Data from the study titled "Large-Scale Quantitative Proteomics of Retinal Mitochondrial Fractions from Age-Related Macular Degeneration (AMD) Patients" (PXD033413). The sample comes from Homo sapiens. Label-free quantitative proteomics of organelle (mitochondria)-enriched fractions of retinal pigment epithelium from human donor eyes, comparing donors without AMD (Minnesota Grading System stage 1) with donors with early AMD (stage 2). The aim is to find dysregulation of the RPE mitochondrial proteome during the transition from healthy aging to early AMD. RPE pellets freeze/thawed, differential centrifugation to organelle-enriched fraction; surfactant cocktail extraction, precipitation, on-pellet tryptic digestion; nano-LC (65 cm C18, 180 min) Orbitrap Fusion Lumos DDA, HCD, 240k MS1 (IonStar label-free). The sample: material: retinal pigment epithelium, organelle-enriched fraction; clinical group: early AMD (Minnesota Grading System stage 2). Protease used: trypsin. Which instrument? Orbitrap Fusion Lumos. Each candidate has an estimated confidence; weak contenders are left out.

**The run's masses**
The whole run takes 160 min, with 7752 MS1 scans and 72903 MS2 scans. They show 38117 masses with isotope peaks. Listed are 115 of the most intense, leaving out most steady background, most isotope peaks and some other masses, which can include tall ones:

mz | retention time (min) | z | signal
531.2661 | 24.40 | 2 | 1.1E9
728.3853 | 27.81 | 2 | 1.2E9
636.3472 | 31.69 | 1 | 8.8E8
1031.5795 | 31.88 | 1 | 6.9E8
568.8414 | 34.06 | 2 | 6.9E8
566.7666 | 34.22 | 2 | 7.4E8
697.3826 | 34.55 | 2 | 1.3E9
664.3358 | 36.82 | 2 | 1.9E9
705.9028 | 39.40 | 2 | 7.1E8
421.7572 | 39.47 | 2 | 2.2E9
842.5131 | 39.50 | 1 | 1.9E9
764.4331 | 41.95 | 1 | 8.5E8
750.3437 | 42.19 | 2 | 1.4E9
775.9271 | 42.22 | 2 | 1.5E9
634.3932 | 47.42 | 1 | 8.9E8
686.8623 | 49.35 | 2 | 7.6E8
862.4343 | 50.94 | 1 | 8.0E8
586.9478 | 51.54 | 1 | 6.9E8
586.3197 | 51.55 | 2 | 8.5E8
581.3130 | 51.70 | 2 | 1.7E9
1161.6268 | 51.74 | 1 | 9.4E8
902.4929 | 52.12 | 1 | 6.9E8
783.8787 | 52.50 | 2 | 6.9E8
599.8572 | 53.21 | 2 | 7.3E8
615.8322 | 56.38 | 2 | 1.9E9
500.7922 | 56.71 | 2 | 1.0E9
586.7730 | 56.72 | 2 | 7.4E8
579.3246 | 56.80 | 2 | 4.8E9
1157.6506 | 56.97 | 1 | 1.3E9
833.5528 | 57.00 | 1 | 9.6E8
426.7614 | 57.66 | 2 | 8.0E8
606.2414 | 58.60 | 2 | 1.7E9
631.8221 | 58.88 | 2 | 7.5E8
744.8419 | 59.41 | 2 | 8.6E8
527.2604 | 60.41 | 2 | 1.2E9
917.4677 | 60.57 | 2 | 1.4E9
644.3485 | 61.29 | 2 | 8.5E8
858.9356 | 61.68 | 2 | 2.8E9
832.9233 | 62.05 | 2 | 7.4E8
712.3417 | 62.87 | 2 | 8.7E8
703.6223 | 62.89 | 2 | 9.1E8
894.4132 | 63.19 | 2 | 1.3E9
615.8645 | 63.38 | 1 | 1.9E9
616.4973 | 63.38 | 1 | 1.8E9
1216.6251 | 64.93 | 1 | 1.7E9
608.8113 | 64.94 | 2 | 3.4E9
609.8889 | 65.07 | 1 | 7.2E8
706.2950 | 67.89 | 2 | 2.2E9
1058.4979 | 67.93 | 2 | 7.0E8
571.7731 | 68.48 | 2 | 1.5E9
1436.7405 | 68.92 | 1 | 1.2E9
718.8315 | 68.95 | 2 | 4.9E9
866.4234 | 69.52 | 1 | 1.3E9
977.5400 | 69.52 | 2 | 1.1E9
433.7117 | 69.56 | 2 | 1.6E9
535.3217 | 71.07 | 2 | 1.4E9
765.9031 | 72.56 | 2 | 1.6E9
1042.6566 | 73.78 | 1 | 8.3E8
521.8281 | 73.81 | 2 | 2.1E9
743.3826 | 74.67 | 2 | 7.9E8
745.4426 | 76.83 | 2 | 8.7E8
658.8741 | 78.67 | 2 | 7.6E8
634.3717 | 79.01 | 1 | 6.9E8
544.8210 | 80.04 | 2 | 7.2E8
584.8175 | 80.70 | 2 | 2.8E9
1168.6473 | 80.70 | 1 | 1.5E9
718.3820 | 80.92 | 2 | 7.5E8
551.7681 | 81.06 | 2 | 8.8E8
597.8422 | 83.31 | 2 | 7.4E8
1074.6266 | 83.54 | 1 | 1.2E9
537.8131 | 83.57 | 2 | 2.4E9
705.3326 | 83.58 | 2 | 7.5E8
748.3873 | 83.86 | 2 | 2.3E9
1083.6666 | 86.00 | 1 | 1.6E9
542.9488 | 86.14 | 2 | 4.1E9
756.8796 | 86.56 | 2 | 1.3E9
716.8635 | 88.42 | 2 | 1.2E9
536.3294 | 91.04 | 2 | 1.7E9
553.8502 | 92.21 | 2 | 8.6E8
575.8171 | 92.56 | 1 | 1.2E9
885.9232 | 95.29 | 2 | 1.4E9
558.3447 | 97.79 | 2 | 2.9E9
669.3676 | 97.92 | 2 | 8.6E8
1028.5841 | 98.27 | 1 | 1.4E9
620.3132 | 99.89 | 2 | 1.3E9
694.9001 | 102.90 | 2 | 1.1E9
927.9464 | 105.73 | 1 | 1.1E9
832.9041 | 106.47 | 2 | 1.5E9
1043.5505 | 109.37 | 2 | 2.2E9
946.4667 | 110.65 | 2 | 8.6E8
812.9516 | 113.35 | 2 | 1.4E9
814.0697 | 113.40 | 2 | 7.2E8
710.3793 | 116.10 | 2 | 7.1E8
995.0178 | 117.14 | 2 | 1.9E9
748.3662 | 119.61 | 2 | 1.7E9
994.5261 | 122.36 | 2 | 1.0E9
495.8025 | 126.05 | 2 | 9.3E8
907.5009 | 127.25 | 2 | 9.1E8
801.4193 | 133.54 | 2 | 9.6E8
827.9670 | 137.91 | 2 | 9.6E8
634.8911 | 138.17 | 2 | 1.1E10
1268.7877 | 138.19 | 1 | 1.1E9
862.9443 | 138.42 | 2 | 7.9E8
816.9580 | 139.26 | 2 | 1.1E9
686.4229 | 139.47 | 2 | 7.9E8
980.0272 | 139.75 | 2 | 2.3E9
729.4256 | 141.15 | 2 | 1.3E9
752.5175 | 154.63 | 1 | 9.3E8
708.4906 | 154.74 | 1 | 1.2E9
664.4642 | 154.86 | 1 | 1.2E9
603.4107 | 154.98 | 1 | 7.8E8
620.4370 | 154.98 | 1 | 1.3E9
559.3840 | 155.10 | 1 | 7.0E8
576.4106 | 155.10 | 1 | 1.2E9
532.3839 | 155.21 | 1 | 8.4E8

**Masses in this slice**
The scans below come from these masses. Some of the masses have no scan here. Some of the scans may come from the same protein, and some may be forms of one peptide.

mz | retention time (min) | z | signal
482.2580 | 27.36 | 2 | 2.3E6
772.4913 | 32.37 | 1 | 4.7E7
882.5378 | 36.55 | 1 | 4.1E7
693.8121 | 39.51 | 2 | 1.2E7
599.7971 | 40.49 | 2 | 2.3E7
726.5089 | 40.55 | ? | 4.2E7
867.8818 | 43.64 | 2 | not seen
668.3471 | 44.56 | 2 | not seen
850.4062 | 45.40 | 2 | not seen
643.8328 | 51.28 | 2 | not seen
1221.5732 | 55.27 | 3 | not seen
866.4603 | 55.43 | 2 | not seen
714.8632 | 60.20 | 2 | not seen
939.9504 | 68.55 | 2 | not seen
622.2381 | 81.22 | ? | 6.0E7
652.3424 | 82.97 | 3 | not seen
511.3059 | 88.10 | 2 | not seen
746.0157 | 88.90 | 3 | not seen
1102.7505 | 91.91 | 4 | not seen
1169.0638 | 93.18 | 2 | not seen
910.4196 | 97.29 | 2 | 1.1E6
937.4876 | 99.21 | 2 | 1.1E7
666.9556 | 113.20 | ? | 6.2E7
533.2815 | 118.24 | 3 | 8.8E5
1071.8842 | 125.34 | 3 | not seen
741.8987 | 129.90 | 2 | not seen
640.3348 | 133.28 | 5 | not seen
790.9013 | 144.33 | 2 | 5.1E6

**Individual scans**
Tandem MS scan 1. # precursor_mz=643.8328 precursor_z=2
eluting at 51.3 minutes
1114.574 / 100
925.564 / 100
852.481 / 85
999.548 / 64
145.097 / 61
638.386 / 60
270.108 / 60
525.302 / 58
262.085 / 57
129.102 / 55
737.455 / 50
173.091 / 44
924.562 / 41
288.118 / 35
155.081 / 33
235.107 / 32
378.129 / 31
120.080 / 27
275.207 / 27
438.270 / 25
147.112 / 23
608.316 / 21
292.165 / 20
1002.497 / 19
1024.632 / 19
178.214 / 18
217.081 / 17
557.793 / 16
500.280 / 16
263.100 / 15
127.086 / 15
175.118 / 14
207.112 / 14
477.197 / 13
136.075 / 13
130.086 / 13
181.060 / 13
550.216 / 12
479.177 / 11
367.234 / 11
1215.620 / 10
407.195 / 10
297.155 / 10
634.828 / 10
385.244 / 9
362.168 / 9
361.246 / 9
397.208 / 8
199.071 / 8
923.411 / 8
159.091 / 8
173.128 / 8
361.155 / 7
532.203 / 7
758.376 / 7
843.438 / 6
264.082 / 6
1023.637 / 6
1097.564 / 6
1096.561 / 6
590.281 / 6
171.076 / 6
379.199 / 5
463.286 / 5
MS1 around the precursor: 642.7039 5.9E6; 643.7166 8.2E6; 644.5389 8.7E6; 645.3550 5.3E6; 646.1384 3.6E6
Fragment matches:
- y1, 147.11
- y2, 275.21
- y3, 438.27
- y4, 525.30
- y5, 638.39
- y6, 737.46
- y7, 852.48
- y8, 999.55
- y8²⁺, 500.28
- y9, 1114.57
- y9²⁺, 557.79
- y10, 1215.62
- y10²⁺, 608.32
- b2, 173.09
- b3, 288.12
- b5, 550.22
- y1-H2O, 129.10
- y1-NH3, 130.09
- y9-H2O, 1096.56
- b2-H2O, 155.08
- b3-H2O, 270.11
- b5-H2O, 532.20
- a2, 145.10
- prec-H2O²⁺, 634.83
- TD-H2O internal, 199.07
- TD internal, 217.08
- YK internal, 292.17
- FDV internal, 362.17
- DFD internal, 378.13
- SYK internal, 379.20
- DFDV internal, 477.20
- TDFD internal, 479.18
- immonium F, 120.08
- immonium Y, 136.08
- y9-H2O M+1, 1097.56
Hits:
  ATDFDVLSYKK, probability 99%
From: Phosphatidylinositol-3-phosphatase SAC1 (SACM1L, Q9NTJ5)

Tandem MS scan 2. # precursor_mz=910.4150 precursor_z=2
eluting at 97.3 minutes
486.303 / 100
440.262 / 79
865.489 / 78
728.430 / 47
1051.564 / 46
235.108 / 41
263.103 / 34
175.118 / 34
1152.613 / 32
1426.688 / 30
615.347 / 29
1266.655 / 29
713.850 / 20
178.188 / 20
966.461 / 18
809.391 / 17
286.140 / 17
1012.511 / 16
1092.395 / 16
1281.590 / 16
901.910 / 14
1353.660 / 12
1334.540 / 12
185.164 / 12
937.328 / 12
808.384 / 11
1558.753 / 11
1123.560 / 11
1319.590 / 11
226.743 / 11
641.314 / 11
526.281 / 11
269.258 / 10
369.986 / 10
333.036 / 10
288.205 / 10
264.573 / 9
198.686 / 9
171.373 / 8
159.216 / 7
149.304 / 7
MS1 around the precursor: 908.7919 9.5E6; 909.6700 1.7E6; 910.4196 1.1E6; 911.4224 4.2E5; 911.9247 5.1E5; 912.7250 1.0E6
Fragment matches:
- y1, 175.12
- y2, 288.21
- y4, 486.30
- y5, 615.35
- y6, 728.43
- y7, 865.49
- y8, 1051.56
- y8²⁺, 526.28
- y9, 1152.61
- y10, 1266.66
- y11, 1426.69
- y11²⁺, 713.85
- b2, 263.10
- b8, 1092.40
- b10, 1334.54
- b7-H2O, 937.33
- a2, 235.11
- prec-NH3²⁺, 901.91
Hits:
  DFMC[Carbamidomethyl]NTWHLEPTLR, probability 99%
From: Bridge-like lipid transfer protein family member 1 (BLTP1, Q2LD37)

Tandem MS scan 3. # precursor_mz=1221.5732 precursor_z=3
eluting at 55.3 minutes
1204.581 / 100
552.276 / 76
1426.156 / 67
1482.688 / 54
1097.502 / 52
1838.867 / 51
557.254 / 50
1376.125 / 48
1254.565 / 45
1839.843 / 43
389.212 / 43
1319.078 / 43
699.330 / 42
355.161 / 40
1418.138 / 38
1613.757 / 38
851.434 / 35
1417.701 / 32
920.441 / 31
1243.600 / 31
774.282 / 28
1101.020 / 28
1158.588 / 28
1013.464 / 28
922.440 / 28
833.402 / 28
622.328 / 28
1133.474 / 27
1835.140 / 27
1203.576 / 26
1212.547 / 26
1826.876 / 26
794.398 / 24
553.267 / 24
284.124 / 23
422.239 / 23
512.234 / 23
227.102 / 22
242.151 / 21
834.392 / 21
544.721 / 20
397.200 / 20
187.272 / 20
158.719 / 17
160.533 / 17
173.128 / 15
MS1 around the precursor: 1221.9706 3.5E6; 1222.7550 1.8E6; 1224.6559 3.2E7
Fragment matches:
- y3, 422.24
- y5, 622.33
- y7, 851.43
- y10, 1204.58
- y14, 1613.76
- y17, 1838.87
- y24²⁺, 1254.57
- y25²⁺, 1319.08
- y27²⁺, 1426.16
- y28²⁺, 1482.69
- b7, 699.33
- y7-H2O, 833.40
- y7-NH3, 834.39
- b6-H2O, 553.27
- b8-H2O, 794.40
- a2, 173.13
- PE internal, 227.10
- QI internal, 242.15
- GPE internal, 284.12
- PEQ internal, 355.16
Hits:
  LSSGPEQITLEASSTEGHPGAPSPQHTDQTEAFQK, probability 90%
From: Pyridoxal-dependent decarboxylase domain-containing protein 1 (PDXDC1, Q6P996)

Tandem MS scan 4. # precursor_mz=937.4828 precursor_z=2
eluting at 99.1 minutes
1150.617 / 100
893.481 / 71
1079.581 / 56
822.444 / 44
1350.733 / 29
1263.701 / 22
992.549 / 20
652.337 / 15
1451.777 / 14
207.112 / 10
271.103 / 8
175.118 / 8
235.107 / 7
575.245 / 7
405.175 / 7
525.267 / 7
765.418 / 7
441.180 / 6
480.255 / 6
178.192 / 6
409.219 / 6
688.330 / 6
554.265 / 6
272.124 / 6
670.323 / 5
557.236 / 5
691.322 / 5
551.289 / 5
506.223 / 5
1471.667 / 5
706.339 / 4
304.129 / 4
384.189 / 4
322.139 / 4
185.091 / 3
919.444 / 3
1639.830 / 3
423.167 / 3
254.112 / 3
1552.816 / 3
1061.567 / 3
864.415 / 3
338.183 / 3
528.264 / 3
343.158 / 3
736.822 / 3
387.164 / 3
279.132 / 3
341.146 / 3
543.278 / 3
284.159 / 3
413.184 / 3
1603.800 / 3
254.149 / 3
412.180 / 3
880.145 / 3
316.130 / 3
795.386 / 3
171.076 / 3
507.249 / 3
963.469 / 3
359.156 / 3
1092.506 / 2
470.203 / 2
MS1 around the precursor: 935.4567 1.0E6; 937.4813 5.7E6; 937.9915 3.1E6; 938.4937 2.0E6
Fragment matches:
- y1, 175.12
- y2, 338.18
- y3, 409.22
- y4, 480.26
- y5, 551.29
- y6, 652.34
- y7, 765.42
- y8, 822.44
- y9, 893.48
- y10, 992.55
- y11, 1079.58
- y12, 1150.62
- y13, 1263.70
- y14, 1350.73
- y15, 1451.78
- y16, 1552.82
- b2, 235.11
- b3, 322.14
- b8, 795.39
- y11-H2O, 1061.57
- b3-H2O, 304.13
- b4-H2O, 405.18
- b5-H2O, 506.22
- b7-H2O, 706.34
- b10-H2O, 963.47
- a2, 207.11
Hits:
  AYSTTSIASVAGLTAAAYR, probability 99%
From: NADH dehydrogenase [ubiquinone] 1 alpha subcomplex subunit 11 (NDUFA11, Q86Y39)

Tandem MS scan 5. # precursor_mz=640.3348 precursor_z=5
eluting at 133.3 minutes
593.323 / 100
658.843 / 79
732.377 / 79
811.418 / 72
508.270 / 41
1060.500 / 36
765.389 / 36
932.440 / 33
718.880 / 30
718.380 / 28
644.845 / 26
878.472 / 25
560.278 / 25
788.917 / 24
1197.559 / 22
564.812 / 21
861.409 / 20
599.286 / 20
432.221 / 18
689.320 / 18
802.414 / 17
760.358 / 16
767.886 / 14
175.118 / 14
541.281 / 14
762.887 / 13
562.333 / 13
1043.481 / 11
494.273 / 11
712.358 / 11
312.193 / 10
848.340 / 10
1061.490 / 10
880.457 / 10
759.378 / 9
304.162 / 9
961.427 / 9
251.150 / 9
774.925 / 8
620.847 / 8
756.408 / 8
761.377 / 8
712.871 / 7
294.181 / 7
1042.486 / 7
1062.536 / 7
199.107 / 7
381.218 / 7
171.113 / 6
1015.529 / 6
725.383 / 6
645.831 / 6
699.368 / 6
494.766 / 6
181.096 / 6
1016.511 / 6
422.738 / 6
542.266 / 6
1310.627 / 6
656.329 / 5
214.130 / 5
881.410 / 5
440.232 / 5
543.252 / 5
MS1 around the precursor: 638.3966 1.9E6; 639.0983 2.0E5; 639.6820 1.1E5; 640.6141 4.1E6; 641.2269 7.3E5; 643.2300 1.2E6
Fragment matches:
- y1, 175.12
- y2, 304.16
- y3, 432.22
- y4, 560.28
- y5, 689.32
- y6, 760.36
- y7, 861.41
- y8, 932.44
- y9, 1060.50
- y10, 1197.56
- y10²⁺, 599.29
- y13²⁺, 762.89
- y14²⁺, 811.42
- y14³⁺, 541.28
- b2, 214.13
- b7, 765.39
- b8, 878.47
- b9, 1015.53
- b9²⁺, 508.27
- b10²⁺, 564.81
- b11²⁺, 593.32
- b12²⁺, 658.84
- b13²⁺, 732.38
- b14²⁺, 788.92
- y4-H2O, 542.27
- y4-NH3, 543.25
- y9-H2O, 1042.49
- y9-NH3, 1043.48
- y14-H2O²⁺, 802.41
- LG internal, 171.11
- PT-H2O internal, 181.10
- PT internal, 199.11
- LH internal, 251.15
- LPT-H2O internal, 294.18
- LPT internal, 312.19
- PTLLH internal, 562.33
Hits:
  GRPEPLDLHLGMFLPTLLHQATAEQQER, probability 99%
From: Isoform 2 of Peroxisomal acyl-coenzyme A oxidase 1 (ACOX1, Q15067-2) (or a close relative)

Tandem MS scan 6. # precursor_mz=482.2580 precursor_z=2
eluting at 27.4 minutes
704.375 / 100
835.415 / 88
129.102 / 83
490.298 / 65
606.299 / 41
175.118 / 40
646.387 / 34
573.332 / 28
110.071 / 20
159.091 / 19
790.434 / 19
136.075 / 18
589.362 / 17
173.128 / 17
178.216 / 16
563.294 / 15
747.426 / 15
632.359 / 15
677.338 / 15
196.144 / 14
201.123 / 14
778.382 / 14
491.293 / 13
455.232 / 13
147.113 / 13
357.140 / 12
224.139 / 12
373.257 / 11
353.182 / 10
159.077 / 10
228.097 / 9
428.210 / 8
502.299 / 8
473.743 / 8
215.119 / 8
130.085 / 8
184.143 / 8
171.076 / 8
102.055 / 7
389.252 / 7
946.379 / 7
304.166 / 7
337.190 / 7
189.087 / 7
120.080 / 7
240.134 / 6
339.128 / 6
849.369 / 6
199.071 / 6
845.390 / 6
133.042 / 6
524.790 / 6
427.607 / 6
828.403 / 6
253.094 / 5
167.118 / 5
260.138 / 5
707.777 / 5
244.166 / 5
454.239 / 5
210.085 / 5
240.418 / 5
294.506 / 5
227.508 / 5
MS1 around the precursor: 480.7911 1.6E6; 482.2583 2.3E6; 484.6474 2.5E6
Fragment matches:
- y1, 175.12
- y3, 373.26
- y4, 502.30
- y5, 573.33
- y6, 704.38
- y7, 835.42
- b2, 260.14
- prec-NH3²⁺, 473.74
- immonium E, 102.06
Hits:
  KMMAEVVR, probability 99%
From: Protein O-glucosyltransferase 1 (POGLUT1, Q8NBL1)

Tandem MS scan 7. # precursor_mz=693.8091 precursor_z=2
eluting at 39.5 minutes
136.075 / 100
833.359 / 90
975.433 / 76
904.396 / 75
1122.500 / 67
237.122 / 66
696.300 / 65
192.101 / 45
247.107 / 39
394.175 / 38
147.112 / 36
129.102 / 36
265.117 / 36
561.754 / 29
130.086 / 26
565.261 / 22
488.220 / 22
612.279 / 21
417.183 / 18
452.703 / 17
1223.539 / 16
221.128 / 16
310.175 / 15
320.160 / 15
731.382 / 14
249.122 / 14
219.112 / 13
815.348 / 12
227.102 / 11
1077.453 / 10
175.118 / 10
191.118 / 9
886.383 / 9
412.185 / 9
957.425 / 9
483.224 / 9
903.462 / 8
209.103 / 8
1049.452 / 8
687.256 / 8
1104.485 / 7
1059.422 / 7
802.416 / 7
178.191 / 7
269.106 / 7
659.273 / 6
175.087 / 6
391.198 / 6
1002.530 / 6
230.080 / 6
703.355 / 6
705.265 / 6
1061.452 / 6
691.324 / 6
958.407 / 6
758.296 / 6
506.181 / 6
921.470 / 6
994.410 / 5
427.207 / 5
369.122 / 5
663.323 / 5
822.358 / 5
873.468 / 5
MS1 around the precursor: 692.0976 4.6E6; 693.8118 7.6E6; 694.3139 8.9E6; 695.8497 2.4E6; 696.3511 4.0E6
Fragment matches:
- y1, 147.11
- y2, 310.18
- y5, 565.26
- y6, 696.30
- y7, 833.36
- y7²⁺, 417.18
- y8, 904.40
- y8²⁺, 452.70
- y9, 975.43
- y9²⁺, 488.22
- y10, 1122.50
- y10²⁺, 561.75
- y11, 1223.54
- y11²⁺, 612.28
- b2, 265.12
- b3, 412.19
- b4, 483.22
- b6, 691.32
- b7, 822.36
- b9, 994.41
- y1-H2O, 129.10
- y1-NH3, 130.09
- y7-H2O, 815.35
- y8-H2O, 886.38
- y9-H2O, 957.43
- y9-NH3, 958.41
- y10-H2O, 1104.49
- b2-H2O, 247.11
- b3-H2O, 394.18
- a2, 237.12
- a6, 663.32
- FA-CO internal, 191.12
- AH internal, 209.10
- FA internal, 219.11
- TF-CO internal, 221.13
- TF internal, 249.12
- HM internal, 269.11
- TFA internal, 320.16
- TFAA internal, 391.20
- FAAH internal, 427.21
- immonium Y, 136.08
Hits:
  YTFAAHMDGT[Dehydrated]YK, probability 50%
  YTFAAHMD[Dehydrated]GTYK, probability 35%
Too few site-determining ions to place the modification firmly.
From: Transmembrane emp24 domain-containing protein 2 (TMED2, Q15363)

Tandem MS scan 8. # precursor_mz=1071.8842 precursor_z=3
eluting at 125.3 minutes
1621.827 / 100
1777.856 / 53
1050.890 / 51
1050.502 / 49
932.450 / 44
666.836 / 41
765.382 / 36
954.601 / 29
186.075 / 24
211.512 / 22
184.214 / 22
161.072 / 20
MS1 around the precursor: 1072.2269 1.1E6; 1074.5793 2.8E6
Relative to scan 5, this peptide measures about 15.99 Da heavier. Recurring here: that scan's b7 and y8. Moved by the same mass, divided by the ion's charge: that scan's b12²⁺ to 666.84.
Fragment matches:
- y8, 932.45
- y14, 1621.83
- b7, 765.38
- b12²⁺, 666.84
Hits:
  GRPEPLDLHLGM[Oxidation]FLPTLLHQATAEQQER, probability 60%
From: Isoform 2 of Peroxisomal acyl-coenzyme A oxidase 1 (ACOX1, Q15067-2) (or a close relative), if the peptide is right

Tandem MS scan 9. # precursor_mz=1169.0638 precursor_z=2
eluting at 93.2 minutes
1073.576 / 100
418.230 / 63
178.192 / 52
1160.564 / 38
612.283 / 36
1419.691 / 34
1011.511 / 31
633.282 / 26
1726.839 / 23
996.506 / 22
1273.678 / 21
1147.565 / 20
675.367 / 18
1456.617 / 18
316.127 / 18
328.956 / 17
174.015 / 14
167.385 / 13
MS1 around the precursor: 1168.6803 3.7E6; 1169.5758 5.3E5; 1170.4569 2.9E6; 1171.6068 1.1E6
Fragment matches:
- y4, 418.23
- y7, 675.37
- y11, 1073.58
- y13, 1273.68
- y21²⁺, 1011.51
- b2, 316.13
- prec-NH3²⁺, 1160.56
Hits:
  WETTMGEASASIPTTVGSLPSSK, probability 60%
From: Hamartin (TSC1, Q92574), if the peptide is right

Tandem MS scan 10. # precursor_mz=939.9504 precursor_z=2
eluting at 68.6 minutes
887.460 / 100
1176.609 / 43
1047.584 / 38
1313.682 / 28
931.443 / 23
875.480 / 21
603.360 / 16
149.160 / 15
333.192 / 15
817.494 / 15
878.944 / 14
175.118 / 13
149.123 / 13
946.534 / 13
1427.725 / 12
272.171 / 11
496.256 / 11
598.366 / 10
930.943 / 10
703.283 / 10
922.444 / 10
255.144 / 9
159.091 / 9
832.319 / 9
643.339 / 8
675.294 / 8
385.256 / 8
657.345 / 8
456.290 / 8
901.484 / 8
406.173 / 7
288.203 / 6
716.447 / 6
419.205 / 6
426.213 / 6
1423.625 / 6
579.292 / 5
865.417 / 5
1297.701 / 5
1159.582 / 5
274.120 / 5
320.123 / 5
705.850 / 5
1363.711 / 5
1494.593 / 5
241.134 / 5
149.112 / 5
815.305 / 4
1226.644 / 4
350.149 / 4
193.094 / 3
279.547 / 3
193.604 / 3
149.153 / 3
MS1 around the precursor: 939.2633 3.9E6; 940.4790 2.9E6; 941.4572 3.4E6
Fragment matches:
- y1, 175.12
- y2, 272.17
- y3, 385.26
- y4, 456.29
- y5, 603.36
- y6, 716.45
- y7, 817.49
- y8, 946.53
- y9, 1047.58
- y11, 1313.68
- y11²⁺, 657.35
- y12, 1427.73
- b7, 703.28
- b8, 832.32
- b13, 1423.63
- y2-NH3, 255.14
- y12-NH3²⁺, 705.85
- prec-H2O²⁺, 930.94
- prec-NH3²⁺, 931.44
Hits:
  GGSSYNHETETIFALPR, probability 99%
From: Bridge-like lipid transfer protein family member 1 (BLTP1, Q2LD37)

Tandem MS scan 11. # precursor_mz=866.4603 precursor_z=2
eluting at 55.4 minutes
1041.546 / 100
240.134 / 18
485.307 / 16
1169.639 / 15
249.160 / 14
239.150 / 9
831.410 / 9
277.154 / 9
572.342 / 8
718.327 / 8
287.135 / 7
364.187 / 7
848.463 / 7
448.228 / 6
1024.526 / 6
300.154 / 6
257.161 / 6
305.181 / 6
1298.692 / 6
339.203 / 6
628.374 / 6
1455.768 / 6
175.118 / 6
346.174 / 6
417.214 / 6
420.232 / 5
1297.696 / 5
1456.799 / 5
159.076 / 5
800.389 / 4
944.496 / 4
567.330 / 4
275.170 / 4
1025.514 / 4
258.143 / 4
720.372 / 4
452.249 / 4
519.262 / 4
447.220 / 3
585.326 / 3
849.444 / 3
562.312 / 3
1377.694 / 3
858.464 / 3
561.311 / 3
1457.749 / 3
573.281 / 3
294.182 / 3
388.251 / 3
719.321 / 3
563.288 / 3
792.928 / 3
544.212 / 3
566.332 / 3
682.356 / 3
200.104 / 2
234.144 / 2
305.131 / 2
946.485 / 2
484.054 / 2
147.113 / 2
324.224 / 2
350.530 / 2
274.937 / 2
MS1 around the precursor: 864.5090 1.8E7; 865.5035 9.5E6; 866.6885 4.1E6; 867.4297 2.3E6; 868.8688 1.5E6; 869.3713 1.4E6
Fragment matches:
- y1, 175.12
- y6, 718.33
- y7, 831.41
- y8, 944.50
- y9, 1041.55
- y10, 1169.64
- y10²⁺, 585.33
- y11, 1297.70
- y13, 1455.77
- b2, 277.15
- b3, 364.19
- b5, 563.29
- y9-NH3, 1024.53
- b3-H2O, 346.17
- b4-H2O, 417.21
- a2, 249.16
- SA internal, 159.08
- AQ internal, 200.10
- QK internal, 257.16
- SAQ internal, 287.14
- y11 M+1, 1298.69
Hits:
  YLSAQKPLLND[Dehydrated]GQFR, probability 85%
From: Carnitine O-palmitoyltransferase 2, mitochondrial (CPT2, P23786)

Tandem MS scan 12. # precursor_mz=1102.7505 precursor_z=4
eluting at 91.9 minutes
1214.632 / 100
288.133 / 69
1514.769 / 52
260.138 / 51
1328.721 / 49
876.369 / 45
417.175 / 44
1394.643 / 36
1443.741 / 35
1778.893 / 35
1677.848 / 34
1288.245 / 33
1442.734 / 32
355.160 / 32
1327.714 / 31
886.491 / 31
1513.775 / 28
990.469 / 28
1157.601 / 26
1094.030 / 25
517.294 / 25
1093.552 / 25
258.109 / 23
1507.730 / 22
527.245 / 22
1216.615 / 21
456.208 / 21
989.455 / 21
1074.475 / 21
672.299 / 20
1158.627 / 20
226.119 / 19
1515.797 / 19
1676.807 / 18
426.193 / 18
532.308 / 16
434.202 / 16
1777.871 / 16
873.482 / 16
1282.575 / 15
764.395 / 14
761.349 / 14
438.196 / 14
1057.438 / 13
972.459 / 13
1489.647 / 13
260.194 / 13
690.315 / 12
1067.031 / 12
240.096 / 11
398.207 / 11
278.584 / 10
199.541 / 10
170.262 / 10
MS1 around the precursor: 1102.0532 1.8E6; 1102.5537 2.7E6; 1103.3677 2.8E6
Fragment matches:
- y2, 260.19
- y5, 532.31
- y9, 886.49
- y15, 1507.73
- y26²⁺, 1394.64
- b2, 288.13
- b3, 417.18
- y20-H2O²⁺, 1074.48
- a2, 260.14
- EQP internal, 355.16
Hits:
  TWEQPSQSASFTHMPQSPNVFNEHMTNSTMSPGTVGQSLK picked at isotope +2, probability 55%
From: Bridge-like lipid transfer protein family member 1 (BLTP1, Q2LD37), if the peptide is right

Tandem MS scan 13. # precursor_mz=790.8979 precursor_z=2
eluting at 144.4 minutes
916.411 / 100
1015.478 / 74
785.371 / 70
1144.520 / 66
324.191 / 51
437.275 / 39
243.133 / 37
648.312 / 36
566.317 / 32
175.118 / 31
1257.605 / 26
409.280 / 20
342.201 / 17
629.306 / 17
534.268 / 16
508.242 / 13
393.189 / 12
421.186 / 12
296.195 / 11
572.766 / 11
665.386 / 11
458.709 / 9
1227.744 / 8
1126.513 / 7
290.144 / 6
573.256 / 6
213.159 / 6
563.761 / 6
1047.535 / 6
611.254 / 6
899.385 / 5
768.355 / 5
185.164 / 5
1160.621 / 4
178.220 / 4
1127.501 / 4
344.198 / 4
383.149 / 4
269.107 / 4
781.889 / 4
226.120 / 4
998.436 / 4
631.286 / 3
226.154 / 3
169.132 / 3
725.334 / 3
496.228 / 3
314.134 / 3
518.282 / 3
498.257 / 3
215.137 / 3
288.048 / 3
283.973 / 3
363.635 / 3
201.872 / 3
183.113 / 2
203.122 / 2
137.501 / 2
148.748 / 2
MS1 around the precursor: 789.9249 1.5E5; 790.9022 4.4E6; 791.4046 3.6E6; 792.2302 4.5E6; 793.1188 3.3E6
Fragment matches:
- y1, 175.12
- y2, 290.14
- y3, 421.19
- y4, 534.27
- y5, 648.31
- y6, 785.37
- y6²⁺, 393.19
- y7, 916.41
- y7²⁺, 458.71
- y8, 1015.48
- y8²⁺, 508.24
- y9, 1144.52
- y9²⁺, 572.77
- y10, 1257.61
- y10²⁺, 629.31
- b3, 324.19
- b4, 437.28
- b5, 566.32
- b6, 665.39
- b9, 1047.54
- b10, 1160.62
- y5-NH3, 631.29
- y7-NH3, 899.39
- y9-H2O, 1126.51
- y9-NH3, 1127.50
- y9-H2O²⁺, 563.76
- a3, 296.20
- a4, 409.28
- prec-H2O²⁺, 781.89
- LV-CO internal, 185.16
- LV internal, 213.16
- LE-CO internal, 215.14
- LE internal, 243.13
- MH internal, 269.11
- VLE internal, 342.20
- MHN internal, 383.15
Hits:
  [Gln->pyro-Glu]-QLVLEVMHNLMDR, probability 99%
From: Protein EFR3 homolog A (EFR3A, Q14156)

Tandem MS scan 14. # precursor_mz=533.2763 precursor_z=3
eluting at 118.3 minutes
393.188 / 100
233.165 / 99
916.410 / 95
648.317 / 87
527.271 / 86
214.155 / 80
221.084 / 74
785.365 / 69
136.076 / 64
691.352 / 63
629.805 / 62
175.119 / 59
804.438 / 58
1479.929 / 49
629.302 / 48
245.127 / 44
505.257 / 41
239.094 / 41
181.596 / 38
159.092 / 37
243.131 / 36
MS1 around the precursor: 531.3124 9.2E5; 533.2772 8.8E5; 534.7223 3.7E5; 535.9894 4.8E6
Compared with scan 13, the neutral mass is about 17.03 Da heavier. Recurring here: scan 13's y1, y5, y6, y6²⁺, y7 and y10²⁺.
Fragment matches:
- y1, 175.12
- y5, 648.32
- y6, 785.37
- y6²⁺, 393.19
- y7, 916.41
- y10²⁺, 629.30
- a2, 214.16
- prec-H2O³⁺, 527.27
- LE internal, 243.13
- y10²⁺ M+1, 629.81
Hits:
  QLVLEVMHNLMDR, probability 90%
From: Protein EFR3 homolog A (EFR3A, Q14156)

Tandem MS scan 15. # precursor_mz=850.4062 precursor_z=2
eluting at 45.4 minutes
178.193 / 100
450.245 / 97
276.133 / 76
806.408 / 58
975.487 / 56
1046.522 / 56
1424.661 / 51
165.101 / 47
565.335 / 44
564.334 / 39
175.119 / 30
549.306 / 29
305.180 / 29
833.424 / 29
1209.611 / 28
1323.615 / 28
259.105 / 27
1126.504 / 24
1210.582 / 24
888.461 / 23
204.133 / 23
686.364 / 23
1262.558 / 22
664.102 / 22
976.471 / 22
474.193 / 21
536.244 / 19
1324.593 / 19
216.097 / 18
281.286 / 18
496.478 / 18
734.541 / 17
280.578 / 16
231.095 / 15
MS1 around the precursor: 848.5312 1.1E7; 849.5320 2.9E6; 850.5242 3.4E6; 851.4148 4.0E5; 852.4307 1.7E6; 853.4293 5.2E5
Fragment matches:
- y2, 204.13
- y3, 305.18
- y5, 549.31
- y6, 686.36
- y8, 888.46
- y9, 975.49
- y10, 1046.52
- y11, 1209.61
- y12, 1323.62
- y13, 1424.66
- b2, 276.13
- b2-NH3, 259.11
- b4-NH3, 474.19
- TN internal, 216.10
Hits:
  FQTNYASTTHLMTGK, probability 99%
From: Bridge-like lipid transfer protein family member 1 (BLTP1, Q2LD37)

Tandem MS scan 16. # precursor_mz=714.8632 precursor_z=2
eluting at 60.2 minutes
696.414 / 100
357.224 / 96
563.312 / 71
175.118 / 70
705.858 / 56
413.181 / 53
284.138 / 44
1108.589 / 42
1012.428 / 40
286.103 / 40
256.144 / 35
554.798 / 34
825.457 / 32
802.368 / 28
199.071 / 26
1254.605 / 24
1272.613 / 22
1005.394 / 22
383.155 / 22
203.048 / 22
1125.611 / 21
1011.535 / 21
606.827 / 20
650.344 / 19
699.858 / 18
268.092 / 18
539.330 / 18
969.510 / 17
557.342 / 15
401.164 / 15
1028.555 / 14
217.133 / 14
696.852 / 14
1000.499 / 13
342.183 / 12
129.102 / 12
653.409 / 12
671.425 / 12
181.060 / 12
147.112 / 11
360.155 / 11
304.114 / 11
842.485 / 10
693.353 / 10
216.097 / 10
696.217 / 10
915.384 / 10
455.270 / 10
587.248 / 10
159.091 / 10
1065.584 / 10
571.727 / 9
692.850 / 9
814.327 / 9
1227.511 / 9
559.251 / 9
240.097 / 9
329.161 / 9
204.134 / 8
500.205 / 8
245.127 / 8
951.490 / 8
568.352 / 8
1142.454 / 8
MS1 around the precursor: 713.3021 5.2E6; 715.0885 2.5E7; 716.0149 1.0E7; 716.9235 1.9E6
Fragment matches:
- y1, 175.12
- y6²⁺, 357.22
- y7, 842.49
- y8, 1028.56
- y9, 1125.61
- y9²⁺, 563.31
- y10²⁺, 606.83
- y11²⁺, 650.34
- b3, 304.11
- b4, 401.16
- b5, 587.25
- b11, 1254.61
- y6-NH3, 696.41
- y7-NH3, 825.46
- y8-NH3, 1011.54
- y9-NH3, 1108.59
- y9-NH3²⁺, 554.80
- b2-H2O, 199.07
- b3-H2O, 286.10
- b4-H2O, 383.16
- a5, 559.25
- prec-H2O²⁺, 705.86
- PW-CO internal, 256.14
- PW internal, 284.14
- PWE internal, 413.18
- PATLR internal, 539.33
- immonium W, 159.09
Hits:
  [Acetyl]-SSSPWEPATLRR, probability 99%
From: Sterol carrier protein 2 (SCP2, P22307)

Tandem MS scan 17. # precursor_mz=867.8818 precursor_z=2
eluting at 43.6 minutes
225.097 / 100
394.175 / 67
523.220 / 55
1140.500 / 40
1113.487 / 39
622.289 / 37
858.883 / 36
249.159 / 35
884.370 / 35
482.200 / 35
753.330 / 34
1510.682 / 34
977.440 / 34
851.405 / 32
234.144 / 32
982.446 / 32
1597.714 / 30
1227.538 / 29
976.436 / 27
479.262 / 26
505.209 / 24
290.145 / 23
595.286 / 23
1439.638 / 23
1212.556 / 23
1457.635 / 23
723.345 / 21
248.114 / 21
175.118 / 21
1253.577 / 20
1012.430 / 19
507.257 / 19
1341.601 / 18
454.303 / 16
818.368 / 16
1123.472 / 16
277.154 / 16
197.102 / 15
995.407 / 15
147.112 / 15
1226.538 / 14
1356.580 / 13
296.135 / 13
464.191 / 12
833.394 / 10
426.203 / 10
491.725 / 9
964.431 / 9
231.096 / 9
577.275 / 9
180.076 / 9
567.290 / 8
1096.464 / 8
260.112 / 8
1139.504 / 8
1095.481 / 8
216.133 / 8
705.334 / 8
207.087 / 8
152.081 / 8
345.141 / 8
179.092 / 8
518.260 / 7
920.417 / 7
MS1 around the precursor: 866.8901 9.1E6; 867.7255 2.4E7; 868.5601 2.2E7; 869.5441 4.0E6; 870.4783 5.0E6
Fragment matches:
- y1, 147.11
- y2, 234.14
- y3, 394.18
- y4, 523.22
- y5, 622.29
- y6, 753.33
- y7, 884.37
- y8, 1012.43
- y9, 1140.50
- y10, 1253.58
- y12, 1439.64
- y13, 1510.68
- y14, 1597.71
- b2, 225.10
- b3, 296.14
- b5, 482.20
- b6, 595.29
- b7, 723.35
- b8, 851.41
- b8²⁺, 426.20
- b9, 982.45
- b9²⁺, 491.73
- b10, 1113.49
- b11, 1212.56
- b12, 1341.60
- y2-H2O, 216.13
- y4-H2O, 505.21
- y8-NH3, 995.41
- y9-NH3, 1123.47
- b2-H2O, 207.09
- b5-H2O, 464.19
- b6-H2O, 577.28
- b7-H2O, 705.33
- b8-H2O, 833.39
- b9-H2O, 964.43
- b10-H2O, 1095.48
- b10-NH3, 1096.46
- a2, 197.10
- a6, 567.29
- prec-H2O²⁺, 858.88
- SAGE internal, 345.14
Hits:
  HSAGELQQMMVEC[Carbamidomethyl]SK, probability 99%
From: Carnitine O-palmitoyltransferase 2, mitochondrial (CPT2, P23786)
Probably mixed in: YLTESYGTGQDIDDR (2+, m/z 866.88): y1 175.12, b2 277.15, y2 290.15, y4 518.26, y7 818.37, y9 976.44, y10 1139.50, y11 1226.54

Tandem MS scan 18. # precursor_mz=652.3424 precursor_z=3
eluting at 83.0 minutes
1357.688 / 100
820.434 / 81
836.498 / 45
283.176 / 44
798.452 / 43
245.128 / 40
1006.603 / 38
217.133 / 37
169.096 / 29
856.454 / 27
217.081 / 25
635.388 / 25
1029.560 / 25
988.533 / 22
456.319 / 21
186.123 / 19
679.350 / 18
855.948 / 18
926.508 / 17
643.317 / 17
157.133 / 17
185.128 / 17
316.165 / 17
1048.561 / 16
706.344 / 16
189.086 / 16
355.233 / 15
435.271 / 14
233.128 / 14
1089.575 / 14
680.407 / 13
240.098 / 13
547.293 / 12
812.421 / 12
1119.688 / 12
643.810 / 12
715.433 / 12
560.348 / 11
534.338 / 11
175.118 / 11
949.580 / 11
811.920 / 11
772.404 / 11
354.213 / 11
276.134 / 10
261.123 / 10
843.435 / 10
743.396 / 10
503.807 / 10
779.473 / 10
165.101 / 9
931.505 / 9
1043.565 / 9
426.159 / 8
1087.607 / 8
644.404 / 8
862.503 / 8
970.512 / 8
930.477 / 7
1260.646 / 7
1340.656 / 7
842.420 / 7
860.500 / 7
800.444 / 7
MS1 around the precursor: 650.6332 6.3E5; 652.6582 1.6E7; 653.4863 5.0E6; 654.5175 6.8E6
Fragment matches:
- y1, 175.12
- y3, 435.27
- y4, 534.34
- y5, 635.39
- y6, 798.45
- y7, 926.51
- y8, 1089.58
- y10, 1260.65
- y11, 1357.69
- y11²⁺, 679.35
- y12²⁺, 743.40
- y14²⁺, 820.43
- y14³⁺, 547.29
- y15²⁺, 855.95
- b2, 245.13
- b3, 316.17
- y11-NH3, 1340.66
- y14-NH3²⁺, 811.92
- a2, 217.13
- PA internal, 169.10
- GK internal, 186.12
- PGK internal, 283.18
- APGK internal, 354.21
- y14-NH3²⁺ M+1, 812.42
- y15²⁺ M+1, 856.45
Hits:
  FPAPGKPGNYQYTVFLR, probability 99%
From: Translocation protein SEC63 homolog (SEC63, Q9UGP8)

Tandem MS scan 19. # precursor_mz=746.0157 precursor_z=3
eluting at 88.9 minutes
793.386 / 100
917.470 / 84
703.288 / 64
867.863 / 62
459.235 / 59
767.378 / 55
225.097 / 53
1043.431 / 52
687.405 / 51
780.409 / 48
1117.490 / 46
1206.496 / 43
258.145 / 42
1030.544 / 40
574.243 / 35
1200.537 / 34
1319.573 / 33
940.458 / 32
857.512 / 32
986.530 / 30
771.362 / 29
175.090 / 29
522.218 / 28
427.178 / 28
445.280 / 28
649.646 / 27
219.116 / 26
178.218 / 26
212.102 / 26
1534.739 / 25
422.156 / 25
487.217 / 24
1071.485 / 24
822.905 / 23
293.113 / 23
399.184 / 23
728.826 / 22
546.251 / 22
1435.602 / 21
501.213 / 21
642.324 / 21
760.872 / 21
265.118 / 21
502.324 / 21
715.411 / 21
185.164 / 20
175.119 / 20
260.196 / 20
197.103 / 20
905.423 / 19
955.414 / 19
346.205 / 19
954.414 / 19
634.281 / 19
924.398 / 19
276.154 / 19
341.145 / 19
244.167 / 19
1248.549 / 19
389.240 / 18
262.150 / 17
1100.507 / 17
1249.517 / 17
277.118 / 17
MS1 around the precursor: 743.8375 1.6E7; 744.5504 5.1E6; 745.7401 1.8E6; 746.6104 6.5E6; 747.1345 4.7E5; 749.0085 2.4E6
Fragment matches:
- y2, 276.15
- y3, 389.24
- y4, 502.32
- y6, 780.41
- y7, 917.47
- y7²⁺, 459.24
- y8, 1030.54
- y12²⁺, 767.38
- y14²⁺, 905.42
- y15³⁺, 649.65
- b4, 427.18
- b5, 574.24
- b6, 703.29
- b9, 1043.43
- b9²⁺, 522.22
- b10, 1206.50
- b11, 1319.57
- b12²⁺, 728.83
- b14²⁺, 867.86
- b15²⁺, 924.40
- y2-H2O, 258.15
- y13-H2O²⁺, 822.91
- a2, 175.09
- a5, 546.25
- SH-CO internal, 197.10
- PN internal, 212.10
- SH internal, 225.10
- EY-CO internal, 265.12
- FE internal, 277.12
- EY internal, 293.11
- EPN internal, 341.15
Hits:
  AMSHFEPNEYIHYDLLEK, probability 99%
From: Aconitate hydratase, mitochondrial (ACO2, Q99798)

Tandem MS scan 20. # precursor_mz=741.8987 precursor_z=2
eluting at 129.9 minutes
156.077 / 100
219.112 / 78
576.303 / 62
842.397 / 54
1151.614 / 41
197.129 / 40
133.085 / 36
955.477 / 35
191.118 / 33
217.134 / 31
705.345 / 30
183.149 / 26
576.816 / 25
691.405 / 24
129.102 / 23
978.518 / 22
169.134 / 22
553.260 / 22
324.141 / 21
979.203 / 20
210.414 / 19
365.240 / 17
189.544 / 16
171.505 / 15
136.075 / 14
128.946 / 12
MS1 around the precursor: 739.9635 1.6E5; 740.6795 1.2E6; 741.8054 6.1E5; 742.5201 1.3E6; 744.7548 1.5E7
Fragment matches:
- y1, 156.08
- y6, 705.35
- y7, 842.40
- y8, 955.48
- y10, 1151.61
- y10²⁺, 576.30
- b2, 219.11
- a2, 191.12
- PV-CO internal, 169.13
- PV internal, 197.13
Hits:
  FALPVLHGFITMH, probability 99%
From: Phosphatidylinositol-3-phosphatase SAC1 (SACM1L, Q9NTJ5)

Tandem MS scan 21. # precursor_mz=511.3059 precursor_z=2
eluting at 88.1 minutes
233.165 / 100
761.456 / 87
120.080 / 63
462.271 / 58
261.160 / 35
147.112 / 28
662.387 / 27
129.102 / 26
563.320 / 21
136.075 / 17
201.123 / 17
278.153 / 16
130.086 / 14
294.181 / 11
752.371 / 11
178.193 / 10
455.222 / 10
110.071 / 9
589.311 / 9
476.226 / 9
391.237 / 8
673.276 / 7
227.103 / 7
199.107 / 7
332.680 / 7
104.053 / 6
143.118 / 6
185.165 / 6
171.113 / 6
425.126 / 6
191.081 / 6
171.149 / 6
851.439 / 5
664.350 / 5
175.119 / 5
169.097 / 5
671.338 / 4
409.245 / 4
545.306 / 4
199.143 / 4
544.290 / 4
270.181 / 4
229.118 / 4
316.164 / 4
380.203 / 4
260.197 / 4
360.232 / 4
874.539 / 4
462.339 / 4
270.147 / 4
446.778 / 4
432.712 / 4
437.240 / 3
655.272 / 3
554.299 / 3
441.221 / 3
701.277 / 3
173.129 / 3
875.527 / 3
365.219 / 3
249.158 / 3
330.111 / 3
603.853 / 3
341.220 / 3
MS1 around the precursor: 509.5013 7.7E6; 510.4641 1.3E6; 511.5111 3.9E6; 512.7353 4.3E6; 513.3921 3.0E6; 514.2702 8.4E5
Fragment matches:
- y1, 147.11
- y2, 294.18
- y3, 365.22
- y4, 462.27
- y5, 563.32
- y6, 662.39
- y7, 761.46
- y8, 874.54
- b2, 261.16
- b3, 360.23
- y1-H2O, 129.10
- y1-NH3, 130.09
- y5-H2O, 545.31
- a2, 233.17
- PA internal, 169.10
- TP-CO internal, 171.11
- VV-CO internal, 171.15
- VT-CO internal, 173.13
- TP internal, 199.11
- VV internal, 199.14
- VT internal, 201.12
- TPA internal, 270.15
- PAF internal, 316.16
- immonium F, 120.08
Hits:
  FIVVTPAFK, probability 99%
From: Bridge-like lipid transfer protein family member 1 (BLTP1, Q2LD37)

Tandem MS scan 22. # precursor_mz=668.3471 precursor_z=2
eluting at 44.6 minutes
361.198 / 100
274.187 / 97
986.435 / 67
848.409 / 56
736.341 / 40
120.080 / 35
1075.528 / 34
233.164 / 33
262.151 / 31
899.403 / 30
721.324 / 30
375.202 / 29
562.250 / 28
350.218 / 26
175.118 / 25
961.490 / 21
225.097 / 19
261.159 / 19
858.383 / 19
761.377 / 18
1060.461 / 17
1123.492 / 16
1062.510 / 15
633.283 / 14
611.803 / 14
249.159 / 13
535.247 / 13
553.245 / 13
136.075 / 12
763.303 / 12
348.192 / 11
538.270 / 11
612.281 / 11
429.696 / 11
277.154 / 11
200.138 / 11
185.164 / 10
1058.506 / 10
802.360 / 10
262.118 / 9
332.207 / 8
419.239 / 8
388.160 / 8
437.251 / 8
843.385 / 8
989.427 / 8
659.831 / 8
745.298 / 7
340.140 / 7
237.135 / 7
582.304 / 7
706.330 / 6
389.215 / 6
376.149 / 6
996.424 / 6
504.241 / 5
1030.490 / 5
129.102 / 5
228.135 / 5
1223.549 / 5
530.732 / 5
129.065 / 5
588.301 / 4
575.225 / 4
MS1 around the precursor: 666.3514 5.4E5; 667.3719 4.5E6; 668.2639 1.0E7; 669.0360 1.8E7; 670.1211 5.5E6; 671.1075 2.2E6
Fragment matches:
- y1, 175.12
- y2, 274.19
- y3, 389.22
- y4, 504.24
- y5, 633.28
- y6, 761.38
- y7, 848.41
- y8, 961.49
- y9, 1075.53
- y9²⁺, 538.27
- y10²⁺, 611.80
- b2, 261.16
- b3, 375.20
- b9, 1062.51
- y9-NH3, 1058.51
- a2, 233.16
- prec-NH3²⁺, 659.83
- immonium F, 120.08
Hits:
  LFNLSKEDDVR, probability 99%
From: Small ribosomal subunit protein eS6 (RPS6, P62753)
Probably mixed in: LVHSYPYDWR (2+, m/z 668.33): b3 350.22, y2 361.20, b4 437.25, y5 736.34, y6 899.40, y7 986.44, y8 1123.49

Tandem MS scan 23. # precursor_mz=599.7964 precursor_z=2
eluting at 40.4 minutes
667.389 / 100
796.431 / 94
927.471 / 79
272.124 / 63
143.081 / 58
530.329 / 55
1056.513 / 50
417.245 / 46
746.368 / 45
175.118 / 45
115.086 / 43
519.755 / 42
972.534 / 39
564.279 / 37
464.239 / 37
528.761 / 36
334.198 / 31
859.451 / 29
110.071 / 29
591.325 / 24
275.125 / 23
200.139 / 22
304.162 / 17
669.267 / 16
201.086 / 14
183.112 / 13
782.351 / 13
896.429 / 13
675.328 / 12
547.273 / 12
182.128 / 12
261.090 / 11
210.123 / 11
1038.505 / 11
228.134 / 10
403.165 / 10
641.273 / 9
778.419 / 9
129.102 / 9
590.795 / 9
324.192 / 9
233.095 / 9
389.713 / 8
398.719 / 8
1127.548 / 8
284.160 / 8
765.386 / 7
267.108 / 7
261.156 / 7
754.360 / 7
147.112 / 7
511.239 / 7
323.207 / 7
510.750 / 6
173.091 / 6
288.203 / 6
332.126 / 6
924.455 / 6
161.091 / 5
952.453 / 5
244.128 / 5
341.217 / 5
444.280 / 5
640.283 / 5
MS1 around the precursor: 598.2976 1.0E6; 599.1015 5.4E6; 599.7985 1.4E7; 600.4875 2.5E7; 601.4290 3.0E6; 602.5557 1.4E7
Fragment matches:
- y1, 175.12
- y2, 304.16
- y3, 417.25
- y4, 530.33
- y5, 667.39
- y5²⁺, 334.20
- y6, 796.43
- y6²⁺, 398.72
- y7, 927.47
- y7²⁺, 464.24
- y8, 1056.51
- y8²⁺, 528.76
- y9, 1127.55
- y9²⁺, 564.28
- b2, 143.08
- b3, 272.12
- b4, 403.17
- b6, 669.27
- b7, 782.35
- y6-H2O, 778.42
- y6-H2O²⁺, 389.71
- y8-H2O, 1038.51
- y8-H2O²⁺, 519.76
- a2, 115.09
- a3, 244.13
- a6, 641.27
- a7, 754.36
- prec-H2O²⁺, 590.80
- AE-CO internal, 173.09
- AE internal, 201.09
- EM-CO internal, 233.10
- EM internal, 261.09
- EH internal, 267.11
- AEM internal, 332.13
- immonium H, 110.07
Hits:
  AAEMEHLLER, probability 99%
From: E3 ubiquitin-protein ligase synoviolin (SYVN1, Q86TM6)
Probably mixed in: QVLLAQAEAEK (2+, m/z 600.33): y1 147.11, b2 228.13, b3 341.22, y5 547.27, y6 675.33, y7 746.37, y8 859.45, y9 972.53

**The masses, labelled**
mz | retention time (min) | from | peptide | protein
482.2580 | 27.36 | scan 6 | KMMAEVVR | POGLUT1
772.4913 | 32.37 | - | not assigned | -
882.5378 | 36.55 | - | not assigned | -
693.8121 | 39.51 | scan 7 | YTFAAHMDGT[Dehydrated]YK (site uncertain) | TMED2
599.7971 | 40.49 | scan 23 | AAEMEHLLER | SYVN1
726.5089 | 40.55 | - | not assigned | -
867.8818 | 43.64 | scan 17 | HSAGELQQMMVEC[Carbamidomethyl]SK | CPT2
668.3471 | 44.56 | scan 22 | LFNLSKEDDVR | RPS6
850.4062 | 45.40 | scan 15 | FQTNYASTTHLMTGK | BLTP1
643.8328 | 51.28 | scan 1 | ATDFDVLSYKK | SACM1L
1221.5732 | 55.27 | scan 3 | LSSGPEQITLEASSTEGHPGAPSPQHTDQTEAFQK | PDXDC1
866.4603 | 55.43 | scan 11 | YLSAQKPLLND[Dehydrated]GQFR | CPT2
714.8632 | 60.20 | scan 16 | [Acetyl]-SSSPWEPATLRR | SCP2
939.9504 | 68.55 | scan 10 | GGSSYNHETETIFALPR | BLTP1
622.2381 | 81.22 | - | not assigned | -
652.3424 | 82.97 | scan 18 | FPAPGKPGNYQYTVFLR | SEC63
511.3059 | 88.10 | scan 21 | FIVVTPAFK | BLTP1
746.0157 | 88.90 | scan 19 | AMSHFEPNEYIHYDLLEK | ACO2
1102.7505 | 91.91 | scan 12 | TWEQPSQSASFTHMPQSPNVFNEHMTNSTMSPGTVGQSLK picked at isotope +2 (uncertain) | BLTP1, if the peptide is right
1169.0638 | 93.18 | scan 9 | WETTMGEASASIPTTVGSLPSSK (uncertain) | TSC1, if the peptide is right
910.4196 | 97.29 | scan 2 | DFMC[Carbamidomethyl]NTWHLEPTLR | BLTP1
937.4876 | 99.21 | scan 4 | AYSTTSIASVAGLTAAAYR | NDUFA11
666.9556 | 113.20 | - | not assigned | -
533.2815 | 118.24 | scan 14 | QLVLEVMHNLMDR | EFR3A
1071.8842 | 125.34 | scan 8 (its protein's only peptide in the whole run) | GRPEPLDLHLGM[Oxidation]FLPTLLHQATAEQQER (uncertain) | ACOX1 (or a close relative), if the peptide is right (rests on one peptide)
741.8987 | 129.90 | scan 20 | FALPVLHGFITMH | SACM1L
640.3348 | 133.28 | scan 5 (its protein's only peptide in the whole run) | GRPEPLDLHLGMFLPTLLHQATAEQQER | ACOX1 (or a close relative) (rests on one peptide)
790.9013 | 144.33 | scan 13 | [Gln->pyro-Glu]-QLVLEVMHNLMDR | EFR3A

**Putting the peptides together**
- Scans 1 and 20: 2 peptides of Phosphatidylinositol-3-phosphatase SAC1 (SACM1L, Q9NTJ5). These scans cover residues 92-102 and 185-197 of its 587 residues.
- Scans 2, 10, 15 and 21: 4 peptides of Bridge-like lipid transfer protein family member 1 (BLTP1, Q2LD37). These scans cover residues 2150-2158, 3842-3856, 4798-4814 and 4921-4934 of its 5005 residues. Scan 12 may belong here too.
- Scans 11 and 17: 2 peptides of Carnitine O-palmitoyltransferase 2, mitochondrial (CPT2, P23786). These scans cover residues 64-78 and 523-537 of its 658 residues.